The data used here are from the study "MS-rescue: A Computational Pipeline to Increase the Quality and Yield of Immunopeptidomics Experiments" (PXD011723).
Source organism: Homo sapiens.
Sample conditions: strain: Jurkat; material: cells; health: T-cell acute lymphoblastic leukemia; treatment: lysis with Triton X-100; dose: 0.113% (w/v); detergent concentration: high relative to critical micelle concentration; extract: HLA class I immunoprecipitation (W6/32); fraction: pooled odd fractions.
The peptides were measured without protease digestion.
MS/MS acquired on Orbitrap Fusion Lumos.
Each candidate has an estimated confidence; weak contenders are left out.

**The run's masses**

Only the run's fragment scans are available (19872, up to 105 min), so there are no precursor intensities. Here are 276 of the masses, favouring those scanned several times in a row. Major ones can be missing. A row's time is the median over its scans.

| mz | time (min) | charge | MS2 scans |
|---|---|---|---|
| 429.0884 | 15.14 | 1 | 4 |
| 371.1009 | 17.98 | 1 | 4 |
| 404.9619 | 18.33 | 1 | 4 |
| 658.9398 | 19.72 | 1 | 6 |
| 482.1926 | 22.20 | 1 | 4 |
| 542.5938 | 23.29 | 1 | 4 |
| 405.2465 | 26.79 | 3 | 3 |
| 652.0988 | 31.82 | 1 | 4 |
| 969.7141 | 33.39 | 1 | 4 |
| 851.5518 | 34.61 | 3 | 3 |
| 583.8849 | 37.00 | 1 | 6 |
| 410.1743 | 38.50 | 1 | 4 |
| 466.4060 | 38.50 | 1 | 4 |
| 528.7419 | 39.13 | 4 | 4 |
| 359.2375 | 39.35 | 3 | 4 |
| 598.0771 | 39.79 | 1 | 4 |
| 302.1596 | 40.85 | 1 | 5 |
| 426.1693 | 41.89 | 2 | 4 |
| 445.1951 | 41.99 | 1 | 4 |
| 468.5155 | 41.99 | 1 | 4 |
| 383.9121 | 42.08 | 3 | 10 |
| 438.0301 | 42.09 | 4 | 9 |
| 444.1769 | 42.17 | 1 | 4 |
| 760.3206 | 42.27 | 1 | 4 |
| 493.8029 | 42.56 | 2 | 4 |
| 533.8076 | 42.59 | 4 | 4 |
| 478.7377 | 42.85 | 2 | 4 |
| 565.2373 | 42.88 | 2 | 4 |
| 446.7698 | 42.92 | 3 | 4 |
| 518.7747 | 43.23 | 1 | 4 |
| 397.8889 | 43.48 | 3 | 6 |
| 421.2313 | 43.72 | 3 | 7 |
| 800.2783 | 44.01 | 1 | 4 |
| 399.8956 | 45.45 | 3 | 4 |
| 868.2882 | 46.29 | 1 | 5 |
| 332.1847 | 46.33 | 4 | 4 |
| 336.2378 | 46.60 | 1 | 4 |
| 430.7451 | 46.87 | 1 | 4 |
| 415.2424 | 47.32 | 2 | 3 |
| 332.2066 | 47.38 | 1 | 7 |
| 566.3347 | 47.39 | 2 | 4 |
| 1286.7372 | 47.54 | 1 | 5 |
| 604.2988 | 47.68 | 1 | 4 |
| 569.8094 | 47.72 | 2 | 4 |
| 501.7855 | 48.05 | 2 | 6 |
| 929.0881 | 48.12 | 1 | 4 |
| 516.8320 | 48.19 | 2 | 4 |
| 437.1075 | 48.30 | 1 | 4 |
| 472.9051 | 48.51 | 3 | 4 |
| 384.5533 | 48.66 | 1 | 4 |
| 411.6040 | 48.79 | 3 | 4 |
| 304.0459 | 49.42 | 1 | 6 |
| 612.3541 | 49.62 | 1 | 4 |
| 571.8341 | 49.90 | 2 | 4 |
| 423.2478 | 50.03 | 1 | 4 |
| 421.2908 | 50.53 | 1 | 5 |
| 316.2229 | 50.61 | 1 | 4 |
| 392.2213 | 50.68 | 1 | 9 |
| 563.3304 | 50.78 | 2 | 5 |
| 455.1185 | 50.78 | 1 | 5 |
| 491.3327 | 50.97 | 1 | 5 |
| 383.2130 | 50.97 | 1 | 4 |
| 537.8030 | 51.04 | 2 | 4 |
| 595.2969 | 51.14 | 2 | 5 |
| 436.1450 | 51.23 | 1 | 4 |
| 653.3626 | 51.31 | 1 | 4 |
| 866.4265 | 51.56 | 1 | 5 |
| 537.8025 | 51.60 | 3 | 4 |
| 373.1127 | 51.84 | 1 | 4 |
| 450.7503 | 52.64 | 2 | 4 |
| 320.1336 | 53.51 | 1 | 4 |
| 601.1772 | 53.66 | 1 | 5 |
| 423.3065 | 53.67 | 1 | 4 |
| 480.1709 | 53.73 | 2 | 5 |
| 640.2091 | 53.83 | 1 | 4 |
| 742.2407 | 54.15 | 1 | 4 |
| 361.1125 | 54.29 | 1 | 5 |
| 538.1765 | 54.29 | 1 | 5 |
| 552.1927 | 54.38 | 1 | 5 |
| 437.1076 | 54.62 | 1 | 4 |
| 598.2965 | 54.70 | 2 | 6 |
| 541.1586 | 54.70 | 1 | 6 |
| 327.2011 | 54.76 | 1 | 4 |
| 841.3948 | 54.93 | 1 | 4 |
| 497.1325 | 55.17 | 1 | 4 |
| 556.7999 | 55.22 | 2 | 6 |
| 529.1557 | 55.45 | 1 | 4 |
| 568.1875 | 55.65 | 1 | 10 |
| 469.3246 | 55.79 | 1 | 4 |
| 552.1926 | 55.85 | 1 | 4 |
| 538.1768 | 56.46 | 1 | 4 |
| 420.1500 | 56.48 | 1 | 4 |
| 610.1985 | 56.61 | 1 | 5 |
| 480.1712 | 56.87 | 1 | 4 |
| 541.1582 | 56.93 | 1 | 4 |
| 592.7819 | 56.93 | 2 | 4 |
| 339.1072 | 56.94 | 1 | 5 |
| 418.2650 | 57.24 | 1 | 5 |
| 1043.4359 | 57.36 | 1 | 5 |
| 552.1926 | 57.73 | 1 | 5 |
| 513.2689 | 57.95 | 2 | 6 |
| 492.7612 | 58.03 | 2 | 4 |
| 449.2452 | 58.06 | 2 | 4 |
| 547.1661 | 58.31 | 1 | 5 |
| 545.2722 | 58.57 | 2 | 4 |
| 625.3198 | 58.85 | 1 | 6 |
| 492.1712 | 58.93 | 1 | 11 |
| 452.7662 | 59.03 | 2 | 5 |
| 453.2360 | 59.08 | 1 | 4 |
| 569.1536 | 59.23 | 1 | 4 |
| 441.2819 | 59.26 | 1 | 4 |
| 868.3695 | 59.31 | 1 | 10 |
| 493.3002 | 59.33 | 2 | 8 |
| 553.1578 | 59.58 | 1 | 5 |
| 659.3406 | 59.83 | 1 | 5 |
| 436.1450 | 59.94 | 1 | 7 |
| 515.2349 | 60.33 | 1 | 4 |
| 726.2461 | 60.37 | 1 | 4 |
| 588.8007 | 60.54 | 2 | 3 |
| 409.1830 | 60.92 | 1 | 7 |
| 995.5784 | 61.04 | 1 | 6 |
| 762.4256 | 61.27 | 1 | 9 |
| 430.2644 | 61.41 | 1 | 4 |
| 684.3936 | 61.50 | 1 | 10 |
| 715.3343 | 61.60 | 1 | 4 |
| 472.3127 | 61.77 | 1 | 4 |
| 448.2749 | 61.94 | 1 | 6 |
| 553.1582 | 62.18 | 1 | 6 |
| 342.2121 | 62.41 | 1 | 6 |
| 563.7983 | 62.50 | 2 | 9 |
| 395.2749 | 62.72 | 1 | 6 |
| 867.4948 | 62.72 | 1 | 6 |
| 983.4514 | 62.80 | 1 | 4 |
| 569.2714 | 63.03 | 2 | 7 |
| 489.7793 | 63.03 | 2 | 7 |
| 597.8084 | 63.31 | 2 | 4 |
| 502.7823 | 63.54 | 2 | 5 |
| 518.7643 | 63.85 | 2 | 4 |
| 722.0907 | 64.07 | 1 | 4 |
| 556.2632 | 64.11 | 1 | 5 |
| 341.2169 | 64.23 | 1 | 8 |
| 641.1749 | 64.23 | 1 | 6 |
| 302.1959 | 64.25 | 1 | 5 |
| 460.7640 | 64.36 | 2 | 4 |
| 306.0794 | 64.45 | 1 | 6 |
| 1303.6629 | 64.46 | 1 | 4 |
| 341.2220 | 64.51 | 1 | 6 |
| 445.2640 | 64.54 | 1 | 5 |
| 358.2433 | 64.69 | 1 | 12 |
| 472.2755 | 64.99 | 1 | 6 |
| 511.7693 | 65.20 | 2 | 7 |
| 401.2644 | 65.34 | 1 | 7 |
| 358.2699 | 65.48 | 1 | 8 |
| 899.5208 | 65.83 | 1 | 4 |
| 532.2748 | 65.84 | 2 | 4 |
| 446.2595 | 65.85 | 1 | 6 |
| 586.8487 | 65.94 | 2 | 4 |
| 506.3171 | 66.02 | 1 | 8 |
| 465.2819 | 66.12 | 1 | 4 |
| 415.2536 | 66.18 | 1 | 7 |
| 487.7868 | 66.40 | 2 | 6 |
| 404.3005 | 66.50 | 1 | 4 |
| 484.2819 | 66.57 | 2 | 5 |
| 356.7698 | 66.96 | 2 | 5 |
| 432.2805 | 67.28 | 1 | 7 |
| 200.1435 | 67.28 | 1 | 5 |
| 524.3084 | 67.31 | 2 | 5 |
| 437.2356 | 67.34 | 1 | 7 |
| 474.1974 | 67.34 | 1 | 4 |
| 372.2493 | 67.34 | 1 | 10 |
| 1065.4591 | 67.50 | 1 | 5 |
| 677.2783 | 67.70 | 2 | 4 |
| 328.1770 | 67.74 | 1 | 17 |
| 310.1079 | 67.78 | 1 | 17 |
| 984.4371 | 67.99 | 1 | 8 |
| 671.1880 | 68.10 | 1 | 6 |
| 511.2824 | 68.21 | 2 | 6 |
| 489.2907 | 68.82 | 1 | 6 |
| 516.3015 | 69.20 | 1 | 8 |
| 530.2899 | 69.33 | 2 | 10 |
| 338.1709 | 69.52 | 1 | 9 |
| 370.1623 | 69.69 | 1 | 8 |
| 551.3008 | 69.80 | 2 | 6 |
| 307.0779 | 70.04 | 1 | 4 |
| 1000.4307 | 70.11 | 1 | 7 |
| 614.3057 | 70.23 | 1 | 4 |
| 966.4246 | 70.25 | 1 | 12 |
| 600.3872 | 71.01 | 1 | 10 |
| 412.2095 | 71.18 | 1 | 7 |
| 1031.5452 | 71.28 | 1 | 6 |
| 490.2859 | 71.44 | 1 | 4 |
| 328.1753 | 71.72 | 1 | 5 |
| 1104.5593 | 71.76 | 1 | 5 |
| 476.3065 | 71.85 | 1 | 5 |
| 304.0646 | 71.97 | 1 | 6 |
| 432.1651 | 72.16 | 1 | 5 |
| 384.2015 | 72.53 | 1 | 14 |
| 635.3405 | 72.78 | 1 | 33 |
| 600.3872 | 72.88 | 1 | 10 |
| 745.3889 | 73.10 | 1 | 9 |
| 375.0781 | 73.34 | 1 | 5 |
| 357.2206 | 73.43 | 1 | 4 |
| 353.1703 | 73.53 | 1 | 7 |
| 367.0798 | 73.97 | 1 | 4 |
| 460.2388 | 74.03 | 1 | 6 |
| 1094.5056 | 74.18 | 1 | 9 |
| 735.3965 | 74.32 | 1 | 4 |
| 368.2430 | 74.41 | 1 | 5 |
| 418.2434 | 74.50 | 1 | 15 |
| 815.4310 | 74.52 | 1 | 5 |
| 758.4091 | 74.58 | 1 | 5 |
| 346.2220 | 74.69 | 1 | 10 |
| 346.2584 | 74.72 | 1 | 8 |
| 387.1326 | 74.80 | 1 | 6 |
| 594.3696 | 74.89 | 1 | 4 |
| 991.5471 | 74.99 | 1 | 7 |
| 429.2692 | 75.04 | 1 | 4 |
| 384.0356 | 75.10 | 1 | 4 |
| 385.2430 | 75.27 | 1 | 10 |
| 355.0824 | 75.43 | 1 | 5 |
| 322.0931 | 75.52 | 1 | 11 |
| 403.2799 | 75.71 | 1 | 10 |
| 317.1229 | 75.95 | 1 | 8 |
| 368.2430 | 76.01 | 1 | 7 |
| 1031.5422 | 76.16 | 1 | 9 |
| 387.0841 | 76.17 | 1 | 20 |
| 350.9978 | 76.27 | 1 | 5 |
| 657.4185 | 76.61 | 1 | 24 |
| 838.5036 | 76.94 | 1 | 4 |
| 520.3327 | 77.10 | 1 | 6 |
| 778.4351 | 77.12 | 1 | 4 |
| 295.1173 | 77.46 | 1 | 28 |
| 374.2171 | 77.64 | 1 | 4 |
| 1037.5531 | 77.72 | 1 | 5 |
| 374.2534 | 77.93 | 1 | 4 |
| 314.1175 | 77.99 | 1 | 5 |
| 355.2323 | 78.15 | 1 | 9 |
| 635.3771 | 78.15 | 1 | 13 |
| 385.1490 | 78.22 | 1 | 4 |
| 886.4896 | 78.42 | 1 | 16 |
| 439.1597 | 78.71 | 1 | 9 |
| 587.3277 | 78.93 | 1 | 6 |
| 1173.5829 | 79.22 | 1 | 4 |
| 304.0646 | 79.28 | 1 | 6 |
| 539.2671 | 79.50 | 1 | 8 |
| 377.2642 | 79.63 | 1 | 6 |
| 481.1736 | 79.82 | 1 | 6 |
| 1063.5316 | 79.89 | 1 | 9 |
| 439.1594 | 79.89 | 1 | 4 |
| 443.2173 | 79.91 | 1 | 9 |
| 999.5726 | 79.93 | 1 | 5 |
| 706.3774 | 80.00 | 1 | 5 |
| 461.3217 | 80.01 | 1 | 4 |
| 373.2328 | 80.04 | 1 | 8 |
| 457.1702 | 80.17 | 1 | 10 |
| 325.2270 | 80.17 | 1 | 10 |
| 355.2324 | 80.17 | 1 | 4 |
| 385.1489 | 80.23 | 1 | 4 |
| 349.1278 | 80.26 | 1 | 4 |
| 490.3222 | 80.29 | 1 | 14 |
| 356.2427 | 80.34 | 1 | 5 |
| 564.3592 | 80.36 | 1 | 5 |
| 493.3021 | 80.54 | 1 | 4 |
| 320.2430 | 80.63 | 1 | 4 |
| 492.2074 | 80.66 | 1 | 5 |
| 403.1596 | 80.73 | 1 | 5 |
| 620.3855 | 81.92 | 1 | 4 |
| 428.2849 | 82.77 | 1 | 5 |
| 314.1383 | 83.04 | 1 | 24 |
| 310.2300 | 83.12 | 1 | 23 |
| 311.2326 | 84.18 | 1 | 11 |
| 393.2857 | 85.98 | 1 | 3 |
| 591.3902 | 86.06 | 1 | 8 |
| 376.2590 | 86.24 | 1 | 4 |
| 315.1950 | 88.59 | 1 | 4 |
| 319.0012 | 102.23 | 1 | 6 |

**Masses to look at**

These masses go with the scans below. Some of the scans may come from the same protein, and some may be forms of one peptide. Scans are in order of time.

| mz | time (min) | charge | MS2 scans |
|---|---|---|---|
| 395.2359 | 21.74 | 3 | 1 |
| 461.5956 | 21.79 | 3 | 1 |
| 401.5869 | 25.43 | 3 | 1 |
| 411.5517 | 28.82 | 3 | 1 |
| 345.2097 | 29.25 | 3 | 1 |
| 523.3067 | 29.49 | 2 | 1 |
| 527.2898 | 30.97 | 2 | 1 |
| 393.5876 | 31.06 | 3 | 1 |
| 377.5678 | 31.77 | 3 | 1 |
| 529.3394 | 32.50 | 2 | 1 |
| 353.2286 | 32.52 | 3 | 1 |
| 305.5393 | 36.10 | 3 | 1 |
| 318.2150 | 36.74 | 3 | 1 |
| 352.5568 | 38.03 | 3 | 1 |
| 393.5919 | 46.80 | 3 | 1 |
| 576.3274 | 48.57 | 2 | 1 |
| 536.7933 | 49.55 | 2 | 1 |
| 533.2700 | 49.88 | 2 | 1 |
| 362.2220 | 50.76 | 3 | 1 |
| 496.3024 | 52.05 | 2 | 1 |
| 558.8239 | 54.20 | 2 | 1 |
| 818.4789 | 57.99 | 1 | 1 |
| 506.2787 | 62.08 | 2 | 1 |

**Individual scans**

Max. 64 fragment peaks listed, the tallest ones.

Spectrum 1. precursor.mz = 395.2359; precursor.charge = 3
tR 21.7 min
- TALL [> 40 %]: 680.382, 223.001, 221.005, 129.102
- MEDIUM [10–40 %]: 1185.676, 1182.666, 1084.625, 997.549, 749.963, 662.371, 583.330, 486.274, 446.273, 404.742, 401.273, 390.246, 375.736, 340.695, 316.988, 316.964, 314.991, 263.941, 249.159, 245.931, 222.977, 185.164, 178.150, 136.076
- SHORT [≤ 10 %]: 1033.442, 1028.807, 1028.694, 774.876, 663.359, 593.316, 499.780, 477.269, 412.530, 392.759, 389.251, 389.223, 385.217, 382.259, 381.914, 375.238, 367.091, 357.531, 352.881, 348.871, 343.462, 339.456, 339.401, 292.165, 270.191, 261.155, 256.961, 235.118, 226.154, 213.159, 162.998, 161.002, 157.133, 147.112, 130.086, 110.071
Annotated peaks:
- 110.071: immonium H
- 129.102: y1-H2O
- 130.086: y1-NH3
- 136.076: immonium Y
- 147.112: y1
- 185.164: a2
- 213.159: b2
- 261.155: y2
- 292.165: y5++
- 340.695: y6++
- 389.223: b7-H2O++
- 389.251: y3
- 404.742: y7++
- 446.273: y4
- 486.274: y8++
- 583.330: y5
- 663.359: y6-NH3
- 680.382: y6
- 1084.625: y9
Possible peptides:
1. VLYKPHGKNK (prob. 0.99)

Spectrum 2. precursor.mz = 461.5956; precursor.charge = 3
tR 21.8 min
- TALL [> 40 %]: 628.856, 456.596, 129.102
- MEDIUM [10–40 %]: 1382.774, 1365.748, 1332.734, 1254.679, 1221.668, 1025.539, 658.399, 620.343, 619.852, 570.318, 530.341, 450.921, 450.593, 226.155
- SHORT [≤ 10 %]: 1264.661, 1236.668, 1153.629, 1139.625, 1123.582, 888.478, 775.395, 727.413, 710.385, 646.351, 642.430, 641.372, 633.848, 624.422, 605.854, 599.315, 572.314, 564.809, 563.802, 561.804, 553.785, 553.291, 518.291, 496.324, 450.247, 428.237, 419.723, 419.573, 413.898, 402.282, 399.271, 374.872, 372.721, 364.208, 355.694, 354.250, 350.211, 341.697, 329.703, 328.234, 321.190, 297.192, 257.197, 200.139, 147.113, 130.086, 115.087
Annotated peaks:
- 129.102: y1-H2O
- 130.086: y1-NH3
- 147.113: y1
- 518.291: y5
- 553.291: b10-H2O++
- 553.785: b10-NH3++
- 646.351: y6
- 775.395: y7
- 888.478: y8
- 1025.539: y9
- 1123.582: b10
- 1153.629: y10
- 1236.668: b11
- 1254.679: y11
- 1382.774: precursor
Possible peptides:
1. KTKHLEQNGSLK (prob. 0.90)
Likely co-fragmented peptide: KLREAEQQRVK/3 at m/z 462.27, with y3 402.282, y4 530.341, y5 658.399, b6 727.413, b9 1139.625

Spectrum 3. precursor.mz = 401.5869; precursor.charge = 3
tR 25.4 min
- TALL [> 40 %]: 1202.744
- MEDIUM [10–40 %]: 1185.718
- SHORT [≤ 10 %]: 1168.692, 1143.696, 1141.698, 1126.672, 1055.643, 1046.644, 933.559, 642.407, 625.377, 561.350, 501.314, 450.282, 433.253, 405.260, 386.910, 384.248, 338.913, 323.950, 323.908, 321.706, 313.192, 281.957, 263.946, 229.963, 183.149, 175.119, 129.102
Annotated peaks:
- 175.119: y1
- 313.192: y5-NH3++
- 321.706: y5++
- 405.260: a3
- 433.253: b3
- 561.350: b4
- 625.377: y5-NH3
- 642.407: y5
- 933.559: y7
- 1046.644: y8
- 1202.744: precursor
Possible peptides:
1. RIYKPLRTR (prob. 0.90)

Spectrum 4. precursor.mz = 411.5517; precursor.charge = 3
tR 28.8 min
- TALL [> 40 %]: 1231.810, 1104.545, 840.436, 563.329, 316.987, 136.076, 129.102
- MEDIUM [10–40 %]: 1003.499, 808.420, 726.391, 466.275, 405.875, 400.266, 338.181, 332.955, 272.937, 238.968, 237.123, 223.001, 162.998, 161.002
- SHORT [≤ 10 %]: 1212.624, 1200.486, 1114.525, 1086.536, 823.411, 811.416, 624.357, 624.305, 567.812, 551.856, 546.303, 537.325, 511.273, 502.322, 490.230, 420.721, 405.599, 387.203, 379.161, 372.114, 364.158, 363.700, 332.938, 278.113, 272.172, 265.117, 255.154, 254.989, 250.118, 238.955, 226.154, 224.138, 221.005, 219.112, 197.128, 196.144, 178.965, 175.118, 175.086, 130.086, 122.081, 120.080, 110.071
Annotated peaks:
- 136.076: immonium Y
- 175.118: y1
- 226.154: int(PK)
- 237.123: int(TY-CO)
- 250.118: int(YN-CO)
- 265.117: int(TY)
- 278.113: int(YN)
- 338.181: y2
- 363.700: y5++
- 379.161: int(TYN)
- 405.875: precursor-NH3+++
- 420.721: y6++
- 466.275: y3
- 490.230: b4-NH3
- 546.303: y4-NH3
- 563.329: y4
- 726.391: y5
- 823.411: y6-NH3
- 840.436: y6
- 1003.499: y7
- 1086.536: y8-H2O
- 1104.545: y8
Possible peptides:
1. KTYNYPKYR (prob. 0.99)

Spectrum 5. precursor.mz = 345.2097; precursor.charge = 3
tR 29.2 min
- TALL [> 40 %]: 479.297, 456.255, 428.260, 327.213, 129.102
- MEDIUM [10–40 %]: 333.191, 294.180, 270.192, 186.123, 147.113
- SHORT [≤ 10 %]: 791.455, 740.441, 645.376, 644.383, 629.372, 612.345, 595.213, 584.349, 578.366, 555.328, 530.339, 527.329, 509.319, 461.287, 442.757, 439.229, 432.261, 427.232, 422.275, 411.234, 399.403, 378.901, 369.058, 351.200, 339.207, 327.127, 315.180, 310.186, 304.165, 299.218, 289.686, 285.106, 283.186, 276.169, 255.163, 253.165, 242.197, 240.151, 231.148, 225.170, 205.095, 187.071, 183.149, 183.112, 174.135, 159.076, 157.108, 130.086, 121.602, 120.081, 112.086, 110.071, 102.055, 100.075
Annotated peaks:
- 102.055: immonium E
- 112.086: immonium R-NH3
- 120.081: immonium F
- 159.076: int(GE-CO)
- 186.123: int(GK)
- 187.071: int(GE)
- 240.151: y4++
- 242.197: a2
- 253.165: b2-NH3
- 270.192: b2
- 276.169: y2-H2O
- 289.686: y5++
- 294.180: y2
- 299.218: a3
- 310.186: b3-NH3
- 327.213: b3
- 339.207: precursor-H2O+++
- 422.275: y3
- 428.260: a4
- 439.229: b4-NH3
- 456.255: b4
- 461.287: y4-H2O
- 479.297: y4
- 527.329: a5
- 555.328: b5
- 578.366: y5
- 584.349: a6
- 612.345: b6
- 740.441: b7
Possible peptides:
1. RIGEVGKKF (prob. 0.99)

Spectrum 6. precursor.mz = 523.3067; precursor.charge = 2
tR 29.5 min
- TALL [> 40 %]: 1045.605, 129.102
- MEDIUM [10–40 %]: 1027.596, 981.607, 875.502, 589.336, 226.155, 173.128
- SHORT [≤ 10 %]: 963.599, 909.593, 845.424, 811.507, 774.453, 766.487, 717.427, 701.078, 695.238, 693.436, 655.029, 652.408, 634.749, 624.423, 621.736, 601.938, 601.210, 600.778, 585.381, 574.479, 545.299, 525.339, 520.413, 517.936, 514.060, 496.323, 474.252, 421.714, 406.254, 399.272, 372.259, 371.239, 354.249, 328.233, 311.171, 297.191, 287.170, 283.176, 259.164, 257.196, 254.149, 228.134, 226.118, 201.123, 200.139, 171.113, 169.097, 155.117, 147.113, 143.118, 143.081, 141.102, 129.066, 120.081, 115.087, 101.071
Annotated peaks:
- 129.102: y1-H2O
- 143.118: a2
- 147.113: y1
- 171.113: b2
- 254.149: b3-H2O
- 311.171: b4-H2O
- 525.339: y5-CH4SO
- 589.336: y5
- 717.427: y6
- 774.453: y7
- 811.507: y8-CH4SO
- 875.502: y8
- 1045.605: precursor
Possible peptides:
1. GLTGKPVM(+15.99)VK (prob. 0.99)

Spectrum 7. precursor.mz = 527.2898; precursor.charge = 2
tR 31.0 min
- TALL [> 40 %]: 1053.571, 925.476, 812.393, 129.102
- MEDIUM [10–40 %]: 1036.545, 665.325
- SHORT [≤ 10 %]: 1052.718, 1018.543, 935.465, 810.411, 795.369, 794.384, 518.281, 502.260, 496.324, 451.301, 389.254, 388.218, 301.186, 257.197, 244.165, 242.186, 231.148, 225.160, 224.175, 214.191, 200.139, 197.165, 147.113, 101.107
Annotated peaks:
- 101.107: a1
- 129.102: y1-H2O
- 147.113: y1
- 214.191: a2
- 224.175: b2-H2O
- 225.160: b2-NH3
- 242.186: b2
- 244.165: y2
- 301.186: y3
- 388.218: y4
- 389.254: b3
- 502.260: y5
- 518.281: precursor-H2O++
- 665.325: y6
- 794.384: y7-H2O
- 795.369: y7-NH3
- 810.411: b7
- 812.393: y7
- 925.476: y8
- 1053.571: precursor
Possible peptides:
1. KIFYNSGPK (prob. 0.99)

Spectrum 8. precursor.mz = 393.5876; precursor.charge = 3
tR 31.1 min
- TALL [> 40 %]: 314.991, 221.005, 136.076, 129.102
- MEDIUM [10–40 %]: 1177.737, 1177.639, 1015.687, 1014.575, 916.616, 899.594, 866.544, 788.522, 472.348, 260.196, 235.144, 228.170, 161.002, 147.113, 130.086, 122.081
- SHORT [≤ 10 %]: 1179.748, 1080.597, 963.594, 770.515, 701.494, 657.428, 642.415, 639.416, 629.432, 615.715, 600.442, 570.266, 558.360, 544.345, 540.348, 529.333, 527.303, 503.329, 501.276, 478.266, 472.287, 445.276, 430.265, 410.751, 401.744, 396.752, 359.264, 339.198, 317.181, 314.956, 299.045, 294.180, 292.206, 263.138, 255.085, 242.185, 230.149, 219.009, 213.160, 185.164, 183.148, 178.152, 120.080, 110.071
Annotated peaks:
- 129.102: y1-H2O
- 130.086: y1-NH3
- 136.076: immonium Y
- 147.113: y1
- 235.144: a2
- 242.185: y2-H2O
- 260.196: y2
- 263.138: b2
- 317.181: int(KST)
- 359.264: y3
- 401.744: b7-H2O++
- 410.751: b7++
- 430.265: int(STKL)
- 445.276: int(KSTK)
- 472.348: y4
- 478.266: b4
- 600.442: y5
- 701.494: y6
- 770.515: y7-H2O
- 788.522: y7
- 899.594: y8-NH3
- 916.616: y8
- 1015.687: y9
Possible peptides:
1. YVKSTKLVLK (prob. 0.99)

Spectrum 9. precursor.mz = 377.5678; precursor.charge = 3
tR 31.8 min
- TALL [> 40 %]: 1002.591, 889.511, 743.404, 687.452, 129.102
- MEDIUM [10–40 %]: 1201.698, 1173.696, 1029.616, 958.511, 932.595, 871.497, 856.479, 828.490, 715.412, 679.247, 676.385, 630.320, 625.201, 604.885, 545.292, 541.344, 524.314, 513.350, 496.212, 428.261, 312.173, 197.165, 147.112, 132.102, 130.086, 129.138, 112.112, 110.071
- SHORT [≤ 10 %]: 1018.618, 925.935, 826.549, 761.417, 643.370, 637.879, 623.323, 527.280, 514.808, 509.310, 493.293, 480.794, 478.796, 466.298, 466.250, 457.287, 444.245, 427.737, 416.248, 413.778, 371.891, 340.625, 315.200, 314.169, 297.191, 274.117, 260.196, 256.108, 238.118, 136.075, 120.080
Annotated peaks:
- 129.102: y1-H2O
- 130.086: y1-NH3
- 147.112: y1
- 260.196: y2
- 371.891: precursor-NH3+++
- 416.248: a4
- 427.737: b8-NH3++
- 428.261: int(SRIA)
- 444.245: b4
- 687.452: y6
- 871.497: b8
- 889.511: y8
- 1002.591: y9
Possible peptides:
1. KLSDSRIALK (prob. 0.99)

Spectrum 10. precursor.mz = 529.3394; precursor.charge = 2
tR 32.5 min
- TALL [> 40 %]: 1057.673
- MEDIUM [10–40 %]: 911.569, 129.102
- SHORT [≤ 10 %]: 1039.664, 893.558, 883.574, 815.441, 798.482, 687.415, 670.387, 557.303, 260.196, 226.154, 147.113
Annotated peaks:
- 129.102: y1-H2O
- 147.113: y1
- 260.196: y2
- 557.303: b5
- 670.387: b6
- 798.482: b7
- 883.574: a8
- 893.558: b8-H2O
- 911.569: b8
- 1057.673: precursor
Possible peptides:
1. RIASELKLK (prob. 0.99)

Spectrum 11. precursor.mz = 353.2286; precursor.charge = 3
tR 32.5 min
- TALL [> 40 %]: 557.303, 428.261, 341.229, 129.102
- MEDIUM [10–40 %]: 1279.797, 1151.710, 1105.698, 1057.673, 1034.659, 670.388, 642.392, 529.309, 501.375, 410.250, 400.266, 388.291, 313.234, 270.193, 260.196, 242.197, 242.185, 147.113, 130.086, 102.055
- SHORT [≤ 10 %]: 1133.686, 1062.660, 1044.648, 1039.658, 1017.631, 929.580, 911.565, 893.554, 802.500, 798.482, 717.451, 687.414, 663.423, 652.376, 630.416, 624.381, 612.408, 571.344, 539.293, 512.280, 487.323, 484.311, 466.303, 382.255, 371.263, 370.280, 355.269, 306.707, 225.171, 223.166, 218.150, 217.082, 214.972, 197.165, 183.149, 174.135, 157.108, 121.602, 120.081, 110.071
The same neutral mass as scan 10, at another charge and at about the same time. Recurring here: that scan's b5, b6, b7, b8, y1 and y2.
Annotated peaks:
- 102.055: immonium E
- 129.102: y1-H2O
- 130.086: y1-NH3
- 147.113: y1
- 217.082: int(SE)
- 242.185: y2-H2O
- 242.197: a2
- 260.196: y2
- 270.193: b2
- 306.707: y5-H2O++
- 313.234: a3
- 341.229: b3
- 355.269: int(LKL)
- 370.280: y3-H2O
- 371.263: y3-NH3
- 388.291: y3
- 400.266: a4
- 410.250: b4-H2O
- 428.261: b4
- 484.311: int(ELKL)
- 501.375: y4
- 529.309: a5
- 539.293: b5-H2O
- 557.303: b5
- 612.408: y5-H2O
- 630.416: y5
- 642.392: a6
- 652.376: b6-H2O
- 670.388: b6
- 717.451: y6
- 798.482: b7
- 893.554: b8-H2O
- 911.565: b8
- 1057.673: precursor
Possible peptides:
1. RIASELKLK (prob. 0.99)

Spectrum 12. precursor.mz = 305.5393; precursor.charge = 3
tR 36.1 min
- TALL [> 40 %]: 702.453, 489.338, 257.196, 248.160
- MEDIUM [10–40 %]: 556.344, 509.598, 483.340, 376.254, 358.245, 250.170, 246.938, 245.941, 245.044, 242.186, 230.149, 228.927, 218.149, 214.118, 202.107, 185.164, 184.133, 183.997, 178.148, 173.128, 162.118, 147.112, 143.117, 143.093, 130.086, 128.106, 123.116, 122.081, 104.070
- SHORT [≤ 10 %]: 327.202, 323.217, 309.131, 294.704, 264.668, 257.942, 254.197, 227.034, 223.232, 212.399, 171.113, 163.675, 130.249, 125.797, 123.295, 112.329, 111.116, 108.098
Annotated peaks:
- 130.086: y1-NH3
- 147.112: y1
- 185.164: a2
- 214.118: int(GGV)
- 230.149: y2-H2O
- 242.186: a3
- 248.160: y2
- 294.704: y5++
- 323.217: y6++
- 327.202: b4
- 358.245: y3-H2O
- 376.254: y3
- 489.338: y4
- 702.453: y7
Possible peptides:
1. VLGGVLKTK (prob. 0.99)

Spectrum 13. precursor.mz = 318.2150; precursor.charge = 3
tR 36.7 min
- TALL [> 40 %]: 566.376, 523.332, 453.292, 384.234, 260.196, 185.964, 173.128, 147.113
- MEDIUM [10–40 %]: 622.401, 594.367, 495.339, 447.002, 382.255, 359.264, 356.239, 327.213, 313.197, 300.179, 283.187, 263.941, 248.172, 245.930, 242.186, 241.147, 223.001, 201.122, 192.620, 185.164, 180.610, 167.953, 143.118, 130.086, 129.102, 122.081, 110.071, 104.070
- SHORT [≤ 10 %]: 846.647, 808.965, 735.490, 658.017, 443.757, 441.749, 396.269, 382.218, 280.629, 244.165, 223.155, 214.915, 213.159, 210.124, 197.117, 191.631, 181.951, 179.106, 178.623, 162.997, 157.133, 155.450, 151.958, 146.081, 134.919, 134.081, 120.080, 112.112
Annotated peaks:
- 129.102: y1-H2O
- 130.086: y1-NH3
- 143.118: a2
- 147.113: y1
- 192.620: b4++
- 241.147: b5++
- 242.186: y2-H2O
- 260.196: y2
- 313.197: int(VRG)
- 327.213: b3
- 356.239: a4
- 359.264: y3
- 384.234: b4
- 566.376: a6
- 594.367: b6
Possible peptides:
1. AVRGPIVLK (prob. 0.99)

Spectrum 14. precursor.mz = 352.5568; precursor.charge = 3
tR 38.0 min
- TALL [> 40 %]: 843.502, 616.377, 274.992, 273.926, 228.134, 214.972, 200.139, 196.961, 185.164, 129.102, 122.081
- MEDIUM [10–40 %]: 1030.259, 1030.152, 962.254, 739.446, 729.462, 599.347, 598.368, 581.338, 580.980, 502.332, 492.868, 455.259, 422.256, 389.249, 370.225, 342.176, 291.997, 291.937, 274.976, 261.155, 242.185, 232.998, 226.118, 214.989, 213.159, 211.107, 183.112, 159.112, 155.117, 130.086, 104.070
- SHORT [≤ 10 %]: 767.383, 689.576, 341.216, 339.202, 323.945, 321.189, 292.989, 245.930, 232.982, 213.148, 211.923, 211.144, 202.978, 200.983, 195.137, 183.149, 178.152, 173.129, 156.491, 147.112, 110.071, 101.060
Annotated peaks:
- 129.102: y1-H2O
- 130.086: y1-NH3
- 147.112: y1
- 185.164: a2
- 213.159: b2
- 261.155: y2
- 341.216: int(INI)
- 342.176: int(NIN)
- 389.249: y3
- 422.256: y7++
- 455.259: int(ININ)
- 502.332: y4
- 599.347: y5-NH3
- 616.377: y5
- 729.462: y6
- 843.502: y7
Possible peptides:
1. VININLKNK (prob. 0.99)

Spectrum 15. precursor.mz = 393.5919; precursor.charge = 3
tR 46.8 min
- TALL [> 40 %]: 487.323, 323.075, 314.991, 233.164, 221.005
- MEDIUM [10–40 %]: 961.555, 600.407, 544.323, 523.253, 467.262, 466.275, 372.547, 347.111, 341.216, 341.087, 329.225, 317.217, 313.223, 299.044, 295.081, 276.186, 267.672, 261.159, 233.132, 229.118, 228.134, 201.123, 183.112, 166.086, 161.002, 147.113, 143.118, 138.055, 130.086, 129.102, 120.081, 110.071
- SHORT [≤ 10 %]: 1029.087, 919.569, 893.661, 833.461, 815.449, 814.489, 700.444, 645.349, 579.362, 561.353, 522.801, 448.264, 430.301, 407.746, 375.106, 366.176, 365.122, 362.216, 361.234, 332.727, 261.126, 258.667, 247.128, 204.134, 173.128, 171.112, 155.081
Annotated peaks:
- 110.071: immonium H
- 129.102: y1-H2O
- 130.086: y1-NH3
- 147.113: y1
- 228.134: int(GLG)
- 317.217: y3
- 341.216: int(IGLG)
- 361.234: b3-H2O
- 362.216: b3-NH3
- 430.301: y4
- 448.264: b4-H2O
- 466.275: b4
- 487.323: y5
- 561.353: b5-H2O
- 579.362: b5
- 600.407: y6
- 919.569: b9
Possible peptides:
1. KLHSLIGLGIK (prob. 0.99)

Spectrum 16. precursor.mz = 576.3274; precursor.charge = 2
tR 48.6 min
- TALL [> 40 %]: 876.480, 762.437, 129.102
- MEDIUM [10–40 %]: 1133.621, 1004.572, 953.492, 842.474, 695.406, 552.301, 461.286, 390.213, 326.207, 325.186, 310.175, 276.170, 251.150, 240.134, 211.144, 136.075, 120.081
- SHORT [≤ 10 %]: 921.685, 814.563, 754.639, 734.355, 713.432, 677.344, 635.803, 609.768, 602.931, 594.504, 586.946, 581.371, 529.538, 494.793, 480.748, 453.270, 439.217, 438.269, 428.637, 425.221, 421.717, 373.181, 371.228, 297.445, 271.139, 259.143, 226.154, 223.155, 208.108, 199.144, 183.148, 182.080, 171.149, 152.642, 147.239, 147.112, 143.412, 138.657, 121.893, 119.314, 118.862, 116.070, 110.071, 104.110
Annotated peaks:
- 120.081: immonium F
- 136.075: immonium Y
- 182.080: y1
- 183.148: int(PI-CO)
- 211.144: int(PI)
- 259.143: b2-NH3
- 276.170: b2
- 310.175: y2
- 325.186: int(NPI)
- 371.228: int(IEK)
- 373.181: b3-NH3
- 390.213: b3
- 438.269: int(NPII)
- 439.217: y3
- 453.270: int(PIIE)
- 552.301: y4
- 713.432: b6
- 762.437: y6
- 842.474: b7
- 876.480: y7
- 1004.572: y8
Possible peptides:
1. FKNPIIEKY (prob. 0.99)

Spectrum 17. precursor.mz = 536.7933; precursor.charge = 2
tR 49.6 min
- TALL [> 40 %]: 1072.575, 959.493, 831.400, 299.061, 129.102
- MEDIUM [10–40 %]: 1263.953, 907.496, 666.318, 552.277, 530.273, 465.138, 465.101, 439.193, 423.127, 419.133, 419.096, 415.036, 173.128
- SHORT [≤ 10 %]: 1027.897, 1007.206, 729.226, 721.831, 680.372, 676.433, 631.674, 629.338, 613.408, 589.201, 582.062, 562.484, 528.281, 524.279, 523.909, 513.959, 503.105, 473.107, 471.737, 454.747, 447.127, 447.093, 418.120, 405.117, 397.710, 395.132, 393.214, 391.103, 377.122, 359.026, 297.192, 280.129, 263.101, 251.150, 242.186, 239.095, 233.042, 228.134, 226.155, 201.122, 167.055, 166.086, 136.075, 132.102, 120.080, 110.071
Annotated peaks:
- 110.071: immonium H
- 120.080: immonium F
- 166.086: y1
- 242.186: b2
- 263.101: y2-NH3
- 280.129: y2
- 393.214: y3
- 439.193: int(SDVH)
- 471.737: y8-NH3++
- 528.281: precursor-NH3++
- 530.273: y4
- 629.338: y5
- 680.372: b6
- 831.400: y7
- 907.496: b8
- 959.493: y8
- 1072.575: precursor
Possible peptides:
1. IKSDVHLNF (prob. 0.99)

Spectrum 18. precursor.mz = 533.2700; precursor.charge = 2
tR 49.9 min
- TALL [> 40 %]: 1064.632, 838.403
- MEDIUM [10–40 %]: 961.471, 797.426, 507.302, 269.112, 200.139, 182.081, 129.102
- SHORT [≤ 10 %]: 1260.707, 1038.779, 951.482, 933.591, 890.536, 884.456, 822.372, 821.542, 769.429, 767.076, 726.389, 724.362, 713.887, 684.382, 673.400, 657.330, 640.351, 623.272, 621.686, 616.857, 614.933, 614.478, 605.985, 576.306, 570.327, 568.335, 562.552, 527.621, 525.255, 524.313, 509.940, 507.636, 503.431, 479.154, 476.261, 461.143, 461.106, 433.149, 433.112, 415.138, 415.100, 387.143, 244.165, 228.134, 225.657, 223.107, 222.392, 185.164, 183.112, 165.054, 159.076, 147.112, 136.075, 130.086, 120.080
Annotated peaks:
- 136.075: immonium Y
- 182.081: y1
- 200.139: a2
- 228.134: b2
- 269.112: y2
- 724.362: y6
- 726.389: b6
- 769.429: a7
- 797.426: b7
- 838.403: y7
- 884.456: b8
- 951.482: y8
Possible peptides:
1. NLNDRLASY (prob. 0.99)

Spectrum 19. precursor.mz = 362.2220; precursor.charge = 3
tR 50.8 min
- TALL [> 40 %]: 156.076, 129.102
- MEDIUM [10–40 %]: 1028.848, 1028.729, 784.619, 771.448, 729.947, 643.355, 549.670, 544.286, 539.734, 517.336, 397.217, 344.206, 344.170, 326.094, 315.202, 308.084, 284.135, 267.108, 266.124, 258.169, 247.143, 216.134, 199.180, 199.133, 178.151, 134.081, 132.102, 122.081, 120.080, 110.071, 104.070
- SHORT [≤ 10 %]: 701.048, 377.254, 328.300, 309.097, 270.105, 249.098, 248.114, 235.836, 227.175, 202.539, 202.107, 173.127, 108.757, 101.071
Annotated peaks:
- 101.071: immonium Q
- 110.071: immonium H
- 120.080: immonium F
- 156.076: y1
- 199.180: a2
- 227.175: b2
- 266.124: y2-H2O
- 267.108: y2-NH3
- 284.135: y2
- 315.202: int(SKV)
- 397.217: y3
- 544.286: y4
- 643.355: y5
- 771.448: y6
Possible peptides:
1. LLSKVFLQH (prob. 0.99)

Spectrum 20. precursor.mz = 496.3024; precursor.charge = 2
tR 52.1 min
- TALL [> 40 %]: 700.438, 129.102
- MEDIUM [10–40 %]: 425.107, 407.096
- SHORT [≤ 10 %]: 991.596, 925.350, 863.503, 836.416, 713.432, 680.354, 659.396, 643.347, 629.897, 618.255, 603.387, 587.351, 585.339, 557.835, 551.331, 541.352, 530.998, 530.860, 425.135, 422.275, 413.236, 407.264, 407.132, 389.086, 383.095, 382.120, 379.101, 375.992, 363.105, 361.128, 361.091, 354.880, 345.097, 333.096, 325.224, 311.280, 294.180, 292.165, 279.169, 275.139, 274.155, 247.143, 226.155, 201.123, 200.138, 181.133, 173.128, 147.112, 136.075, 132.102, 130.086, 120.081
Annotated peaks:
- 120.081: immonium F
- 132.102: y1
- 136.075: immonium Y
- 274.155: b2-H2O
- 275.139: b2-NH3
- 279.169: y2
- 292.165: b2
- 294.180: int(PPV)
- 325.224: int(PVK)
- 407.264: y3
- 422.275: int(PPVK)
- 585.339: b5
- 603.387: y5
- 700.438: y6
- 713.432: b6
- 863.503: y7
- 991.596: precursor
Possible peptides:
1. KYPPVKFL (prob. 0.99)

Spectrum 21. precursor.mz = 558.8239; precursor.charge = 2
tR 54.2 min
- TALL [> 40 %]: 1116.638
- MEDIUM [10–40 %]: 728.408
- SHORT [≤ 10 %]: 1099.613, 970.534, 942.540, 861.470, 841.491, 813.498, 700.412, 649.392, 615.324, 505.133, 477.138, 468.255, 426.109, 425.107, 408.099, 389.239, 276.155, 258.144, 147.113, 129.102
Annotated peaks:
- 129.102: y1-H2O
- 147.113: y1
- 258.144: y2-H2O
- 276.155: y2
- 389.239: y3
- 468.255: b4
- 615.324: b5
- 649.392: y5
- 700.412: a6
- 728.408: b6
- 813.498: a7
- 841.491: b7
- 861.470: y7
- 942.540: a8
- 970.534: b8
- 1116.638: precursor
Possible peptides:
1. RVPDFILEK (prob. 0.99)

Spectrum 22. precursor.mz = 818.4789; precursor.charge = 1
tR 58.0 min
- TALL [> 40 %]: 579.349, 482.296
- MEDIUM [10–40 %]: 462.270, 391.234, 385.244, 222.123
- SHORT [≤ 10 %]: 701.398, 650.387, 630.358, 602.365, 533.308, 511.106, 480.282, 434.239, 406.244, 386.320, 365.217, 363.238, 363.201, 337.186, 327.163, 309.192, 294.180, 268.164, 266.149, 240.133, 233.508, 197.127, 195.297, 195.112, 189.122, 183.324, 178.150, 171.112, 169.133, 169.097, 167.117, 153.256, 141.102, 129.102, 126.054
Annotated peaks:
- 141.102: a2
- 167.117: int(PP-CO)
- 169.097: b2
- 169.133: int(PV-CO)
- 171.112: y2-H2O
- 189.122: y2
- 195.112: int(PP)
- 197.127: int(PV)
- 240.133: b3
- 266.149: int(PAP)
- 268.164: int(PVA)
- 294.180: int(PPV)
- 309.192: a4
- 337.186: b4
- 363.201: int(PAPP)
- 365.217: int(PPVA)
- 385.244: y4
- 391.234: int(PPPV)
- 406.244: a5
- 434.239: b5
- 462.270: int(PPPVA)
- 482.296: y5
- 579.349: y6
- 602.365: a7
- 630.358: b7
- 650.387: y7
- 701.398: b8
Possible peptides:
1. APAPPPVAV (prob. 0.99)

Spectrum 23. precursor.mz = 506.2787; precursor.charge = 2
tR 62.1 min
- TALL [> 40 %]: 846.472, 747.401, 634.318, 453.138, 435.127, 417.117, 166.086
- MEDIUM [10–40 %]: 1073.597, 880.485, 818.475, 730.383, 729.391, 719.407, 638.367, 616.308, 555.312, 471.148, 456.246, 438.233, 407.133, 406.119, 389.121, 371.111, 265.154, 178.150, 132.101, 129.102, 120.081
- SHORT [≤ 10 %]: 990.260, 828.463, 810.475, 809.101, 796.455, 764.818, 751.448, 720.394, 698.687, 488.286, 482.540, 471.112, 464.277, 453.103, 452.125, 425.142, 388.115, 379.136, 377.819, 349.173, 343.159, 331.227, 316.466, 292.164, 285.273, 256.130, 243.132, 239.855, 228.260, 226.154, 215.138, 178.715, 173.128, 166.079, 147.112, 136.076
Annotated peaks:
- 120.081: immonium F
- 136.076: immonium Y
- 166.086: y1
- 256.130: int(PGT)
- 265.154: y2
- 292.164: b2
- 343.159: int(PGTS)
- 456.246: int(PGTSI)
- 555.312: int(PGTSIV)
- 616.308: b6-H2O
- 634.318: b6
- 719.407: a7
- 720.394: y7
- 729.391: b7-H2O
- 730.383: b7-NH3
- 747.401: b7
- 818.475: a8
- 828.463: b8-H2O
- 846.472: b8
Possible peptides:
1. KYPGTSIVF (prob. 0.98)

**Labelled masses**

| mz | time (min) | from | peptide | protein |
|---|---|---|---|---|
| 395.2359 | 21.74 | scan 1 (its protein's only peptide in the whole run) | VLYKPHGKNK | BIVM (rests on one peptide) |
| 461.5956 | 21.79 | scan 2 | KTKHLEQNGSLK | RNF169 |
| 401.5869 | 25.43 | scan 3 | RIYKPLRTR | BOP1 |
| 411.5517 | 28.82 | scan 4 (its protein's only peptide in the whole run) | KTYNYPKYR | CDK16 (rests on one peptide) |
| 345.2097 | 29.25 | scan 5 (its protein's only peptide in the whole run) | RIGEVGKKF | TBC1D9B (rests on one peptide) |
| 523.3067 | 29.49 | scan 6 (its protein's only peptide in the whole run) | GLTGKPVM(+15.99)VK | SNRPF (rests on one peptide) |
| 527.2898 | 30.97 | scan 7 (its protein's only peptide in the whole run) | KIFYNSGPK | TDRD3 (rests on one peptide) |
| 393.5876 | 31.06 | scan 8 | YVKSTKLVLK | FRG1 |
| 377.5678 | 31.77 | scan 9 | KLSDSRIALK | FRG1 |
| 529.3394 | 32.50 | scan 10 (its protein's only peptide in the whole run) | RIASELKLK | RIMKLA (rests on one peptide) |
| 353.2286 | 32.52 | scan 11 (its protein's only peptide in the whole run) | RIASELKLK | RIMKLA (rests on one peptide) |
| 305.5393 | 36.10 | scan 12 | VLGGVLKTK | RNF169 |
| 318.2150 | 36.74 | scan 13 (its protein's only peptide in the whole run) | AVRGPIVLK | GPT2 (rests on one peptide) |
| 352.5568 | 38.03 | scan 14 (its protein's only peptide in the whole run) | VININLKNK | GSTO1 (rests on one peptide) |
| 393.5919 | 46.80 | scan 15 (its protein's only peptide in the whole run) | KLHSLIGLGIK | NOL8 (rests on one peptide) |
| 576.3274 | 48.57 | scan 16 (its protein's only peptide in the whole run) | FKNPIIEKY | OAS1 (rests on one peptide) |
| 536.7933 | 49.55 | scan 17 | IKSDVHLNF | HLTF |
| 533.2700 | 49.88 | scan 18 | NLNDRLASY | KRT10 (or a close relative), a contaminant |
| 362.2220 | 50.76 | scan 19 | LLSKVFLQH | GBF1 |
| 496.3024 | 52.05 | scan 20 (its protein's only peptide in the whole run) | KYPPVKFL | UXS1 (rests on one peptide) |
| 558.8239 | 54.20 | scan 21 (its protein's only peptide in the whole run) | RVPDFILEK | ARHGAP11A (rests on one peptide) |
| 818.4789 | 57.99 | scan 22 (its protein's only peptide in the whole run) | APAPPPVAV | IRX3 (rests on one peptide) |
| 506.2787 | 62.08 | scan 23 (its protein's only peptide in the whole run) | KYPGTSIVF | SLC29A4 (rests on one peptide) |

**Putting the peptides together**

- Scans 2 and 12: 2 peptides of E3 ubiquitin-protein ligase RNF169 (RNF169, Q8NCN4). These scans cover residues 582-590 and 627-638 of its 708 residues.
- Scans 8 and 9: 2 peptides of Protein FRG1 (FRG1, Q14331). These scans cover residues 6-15 and 101-110 of its 258 residues.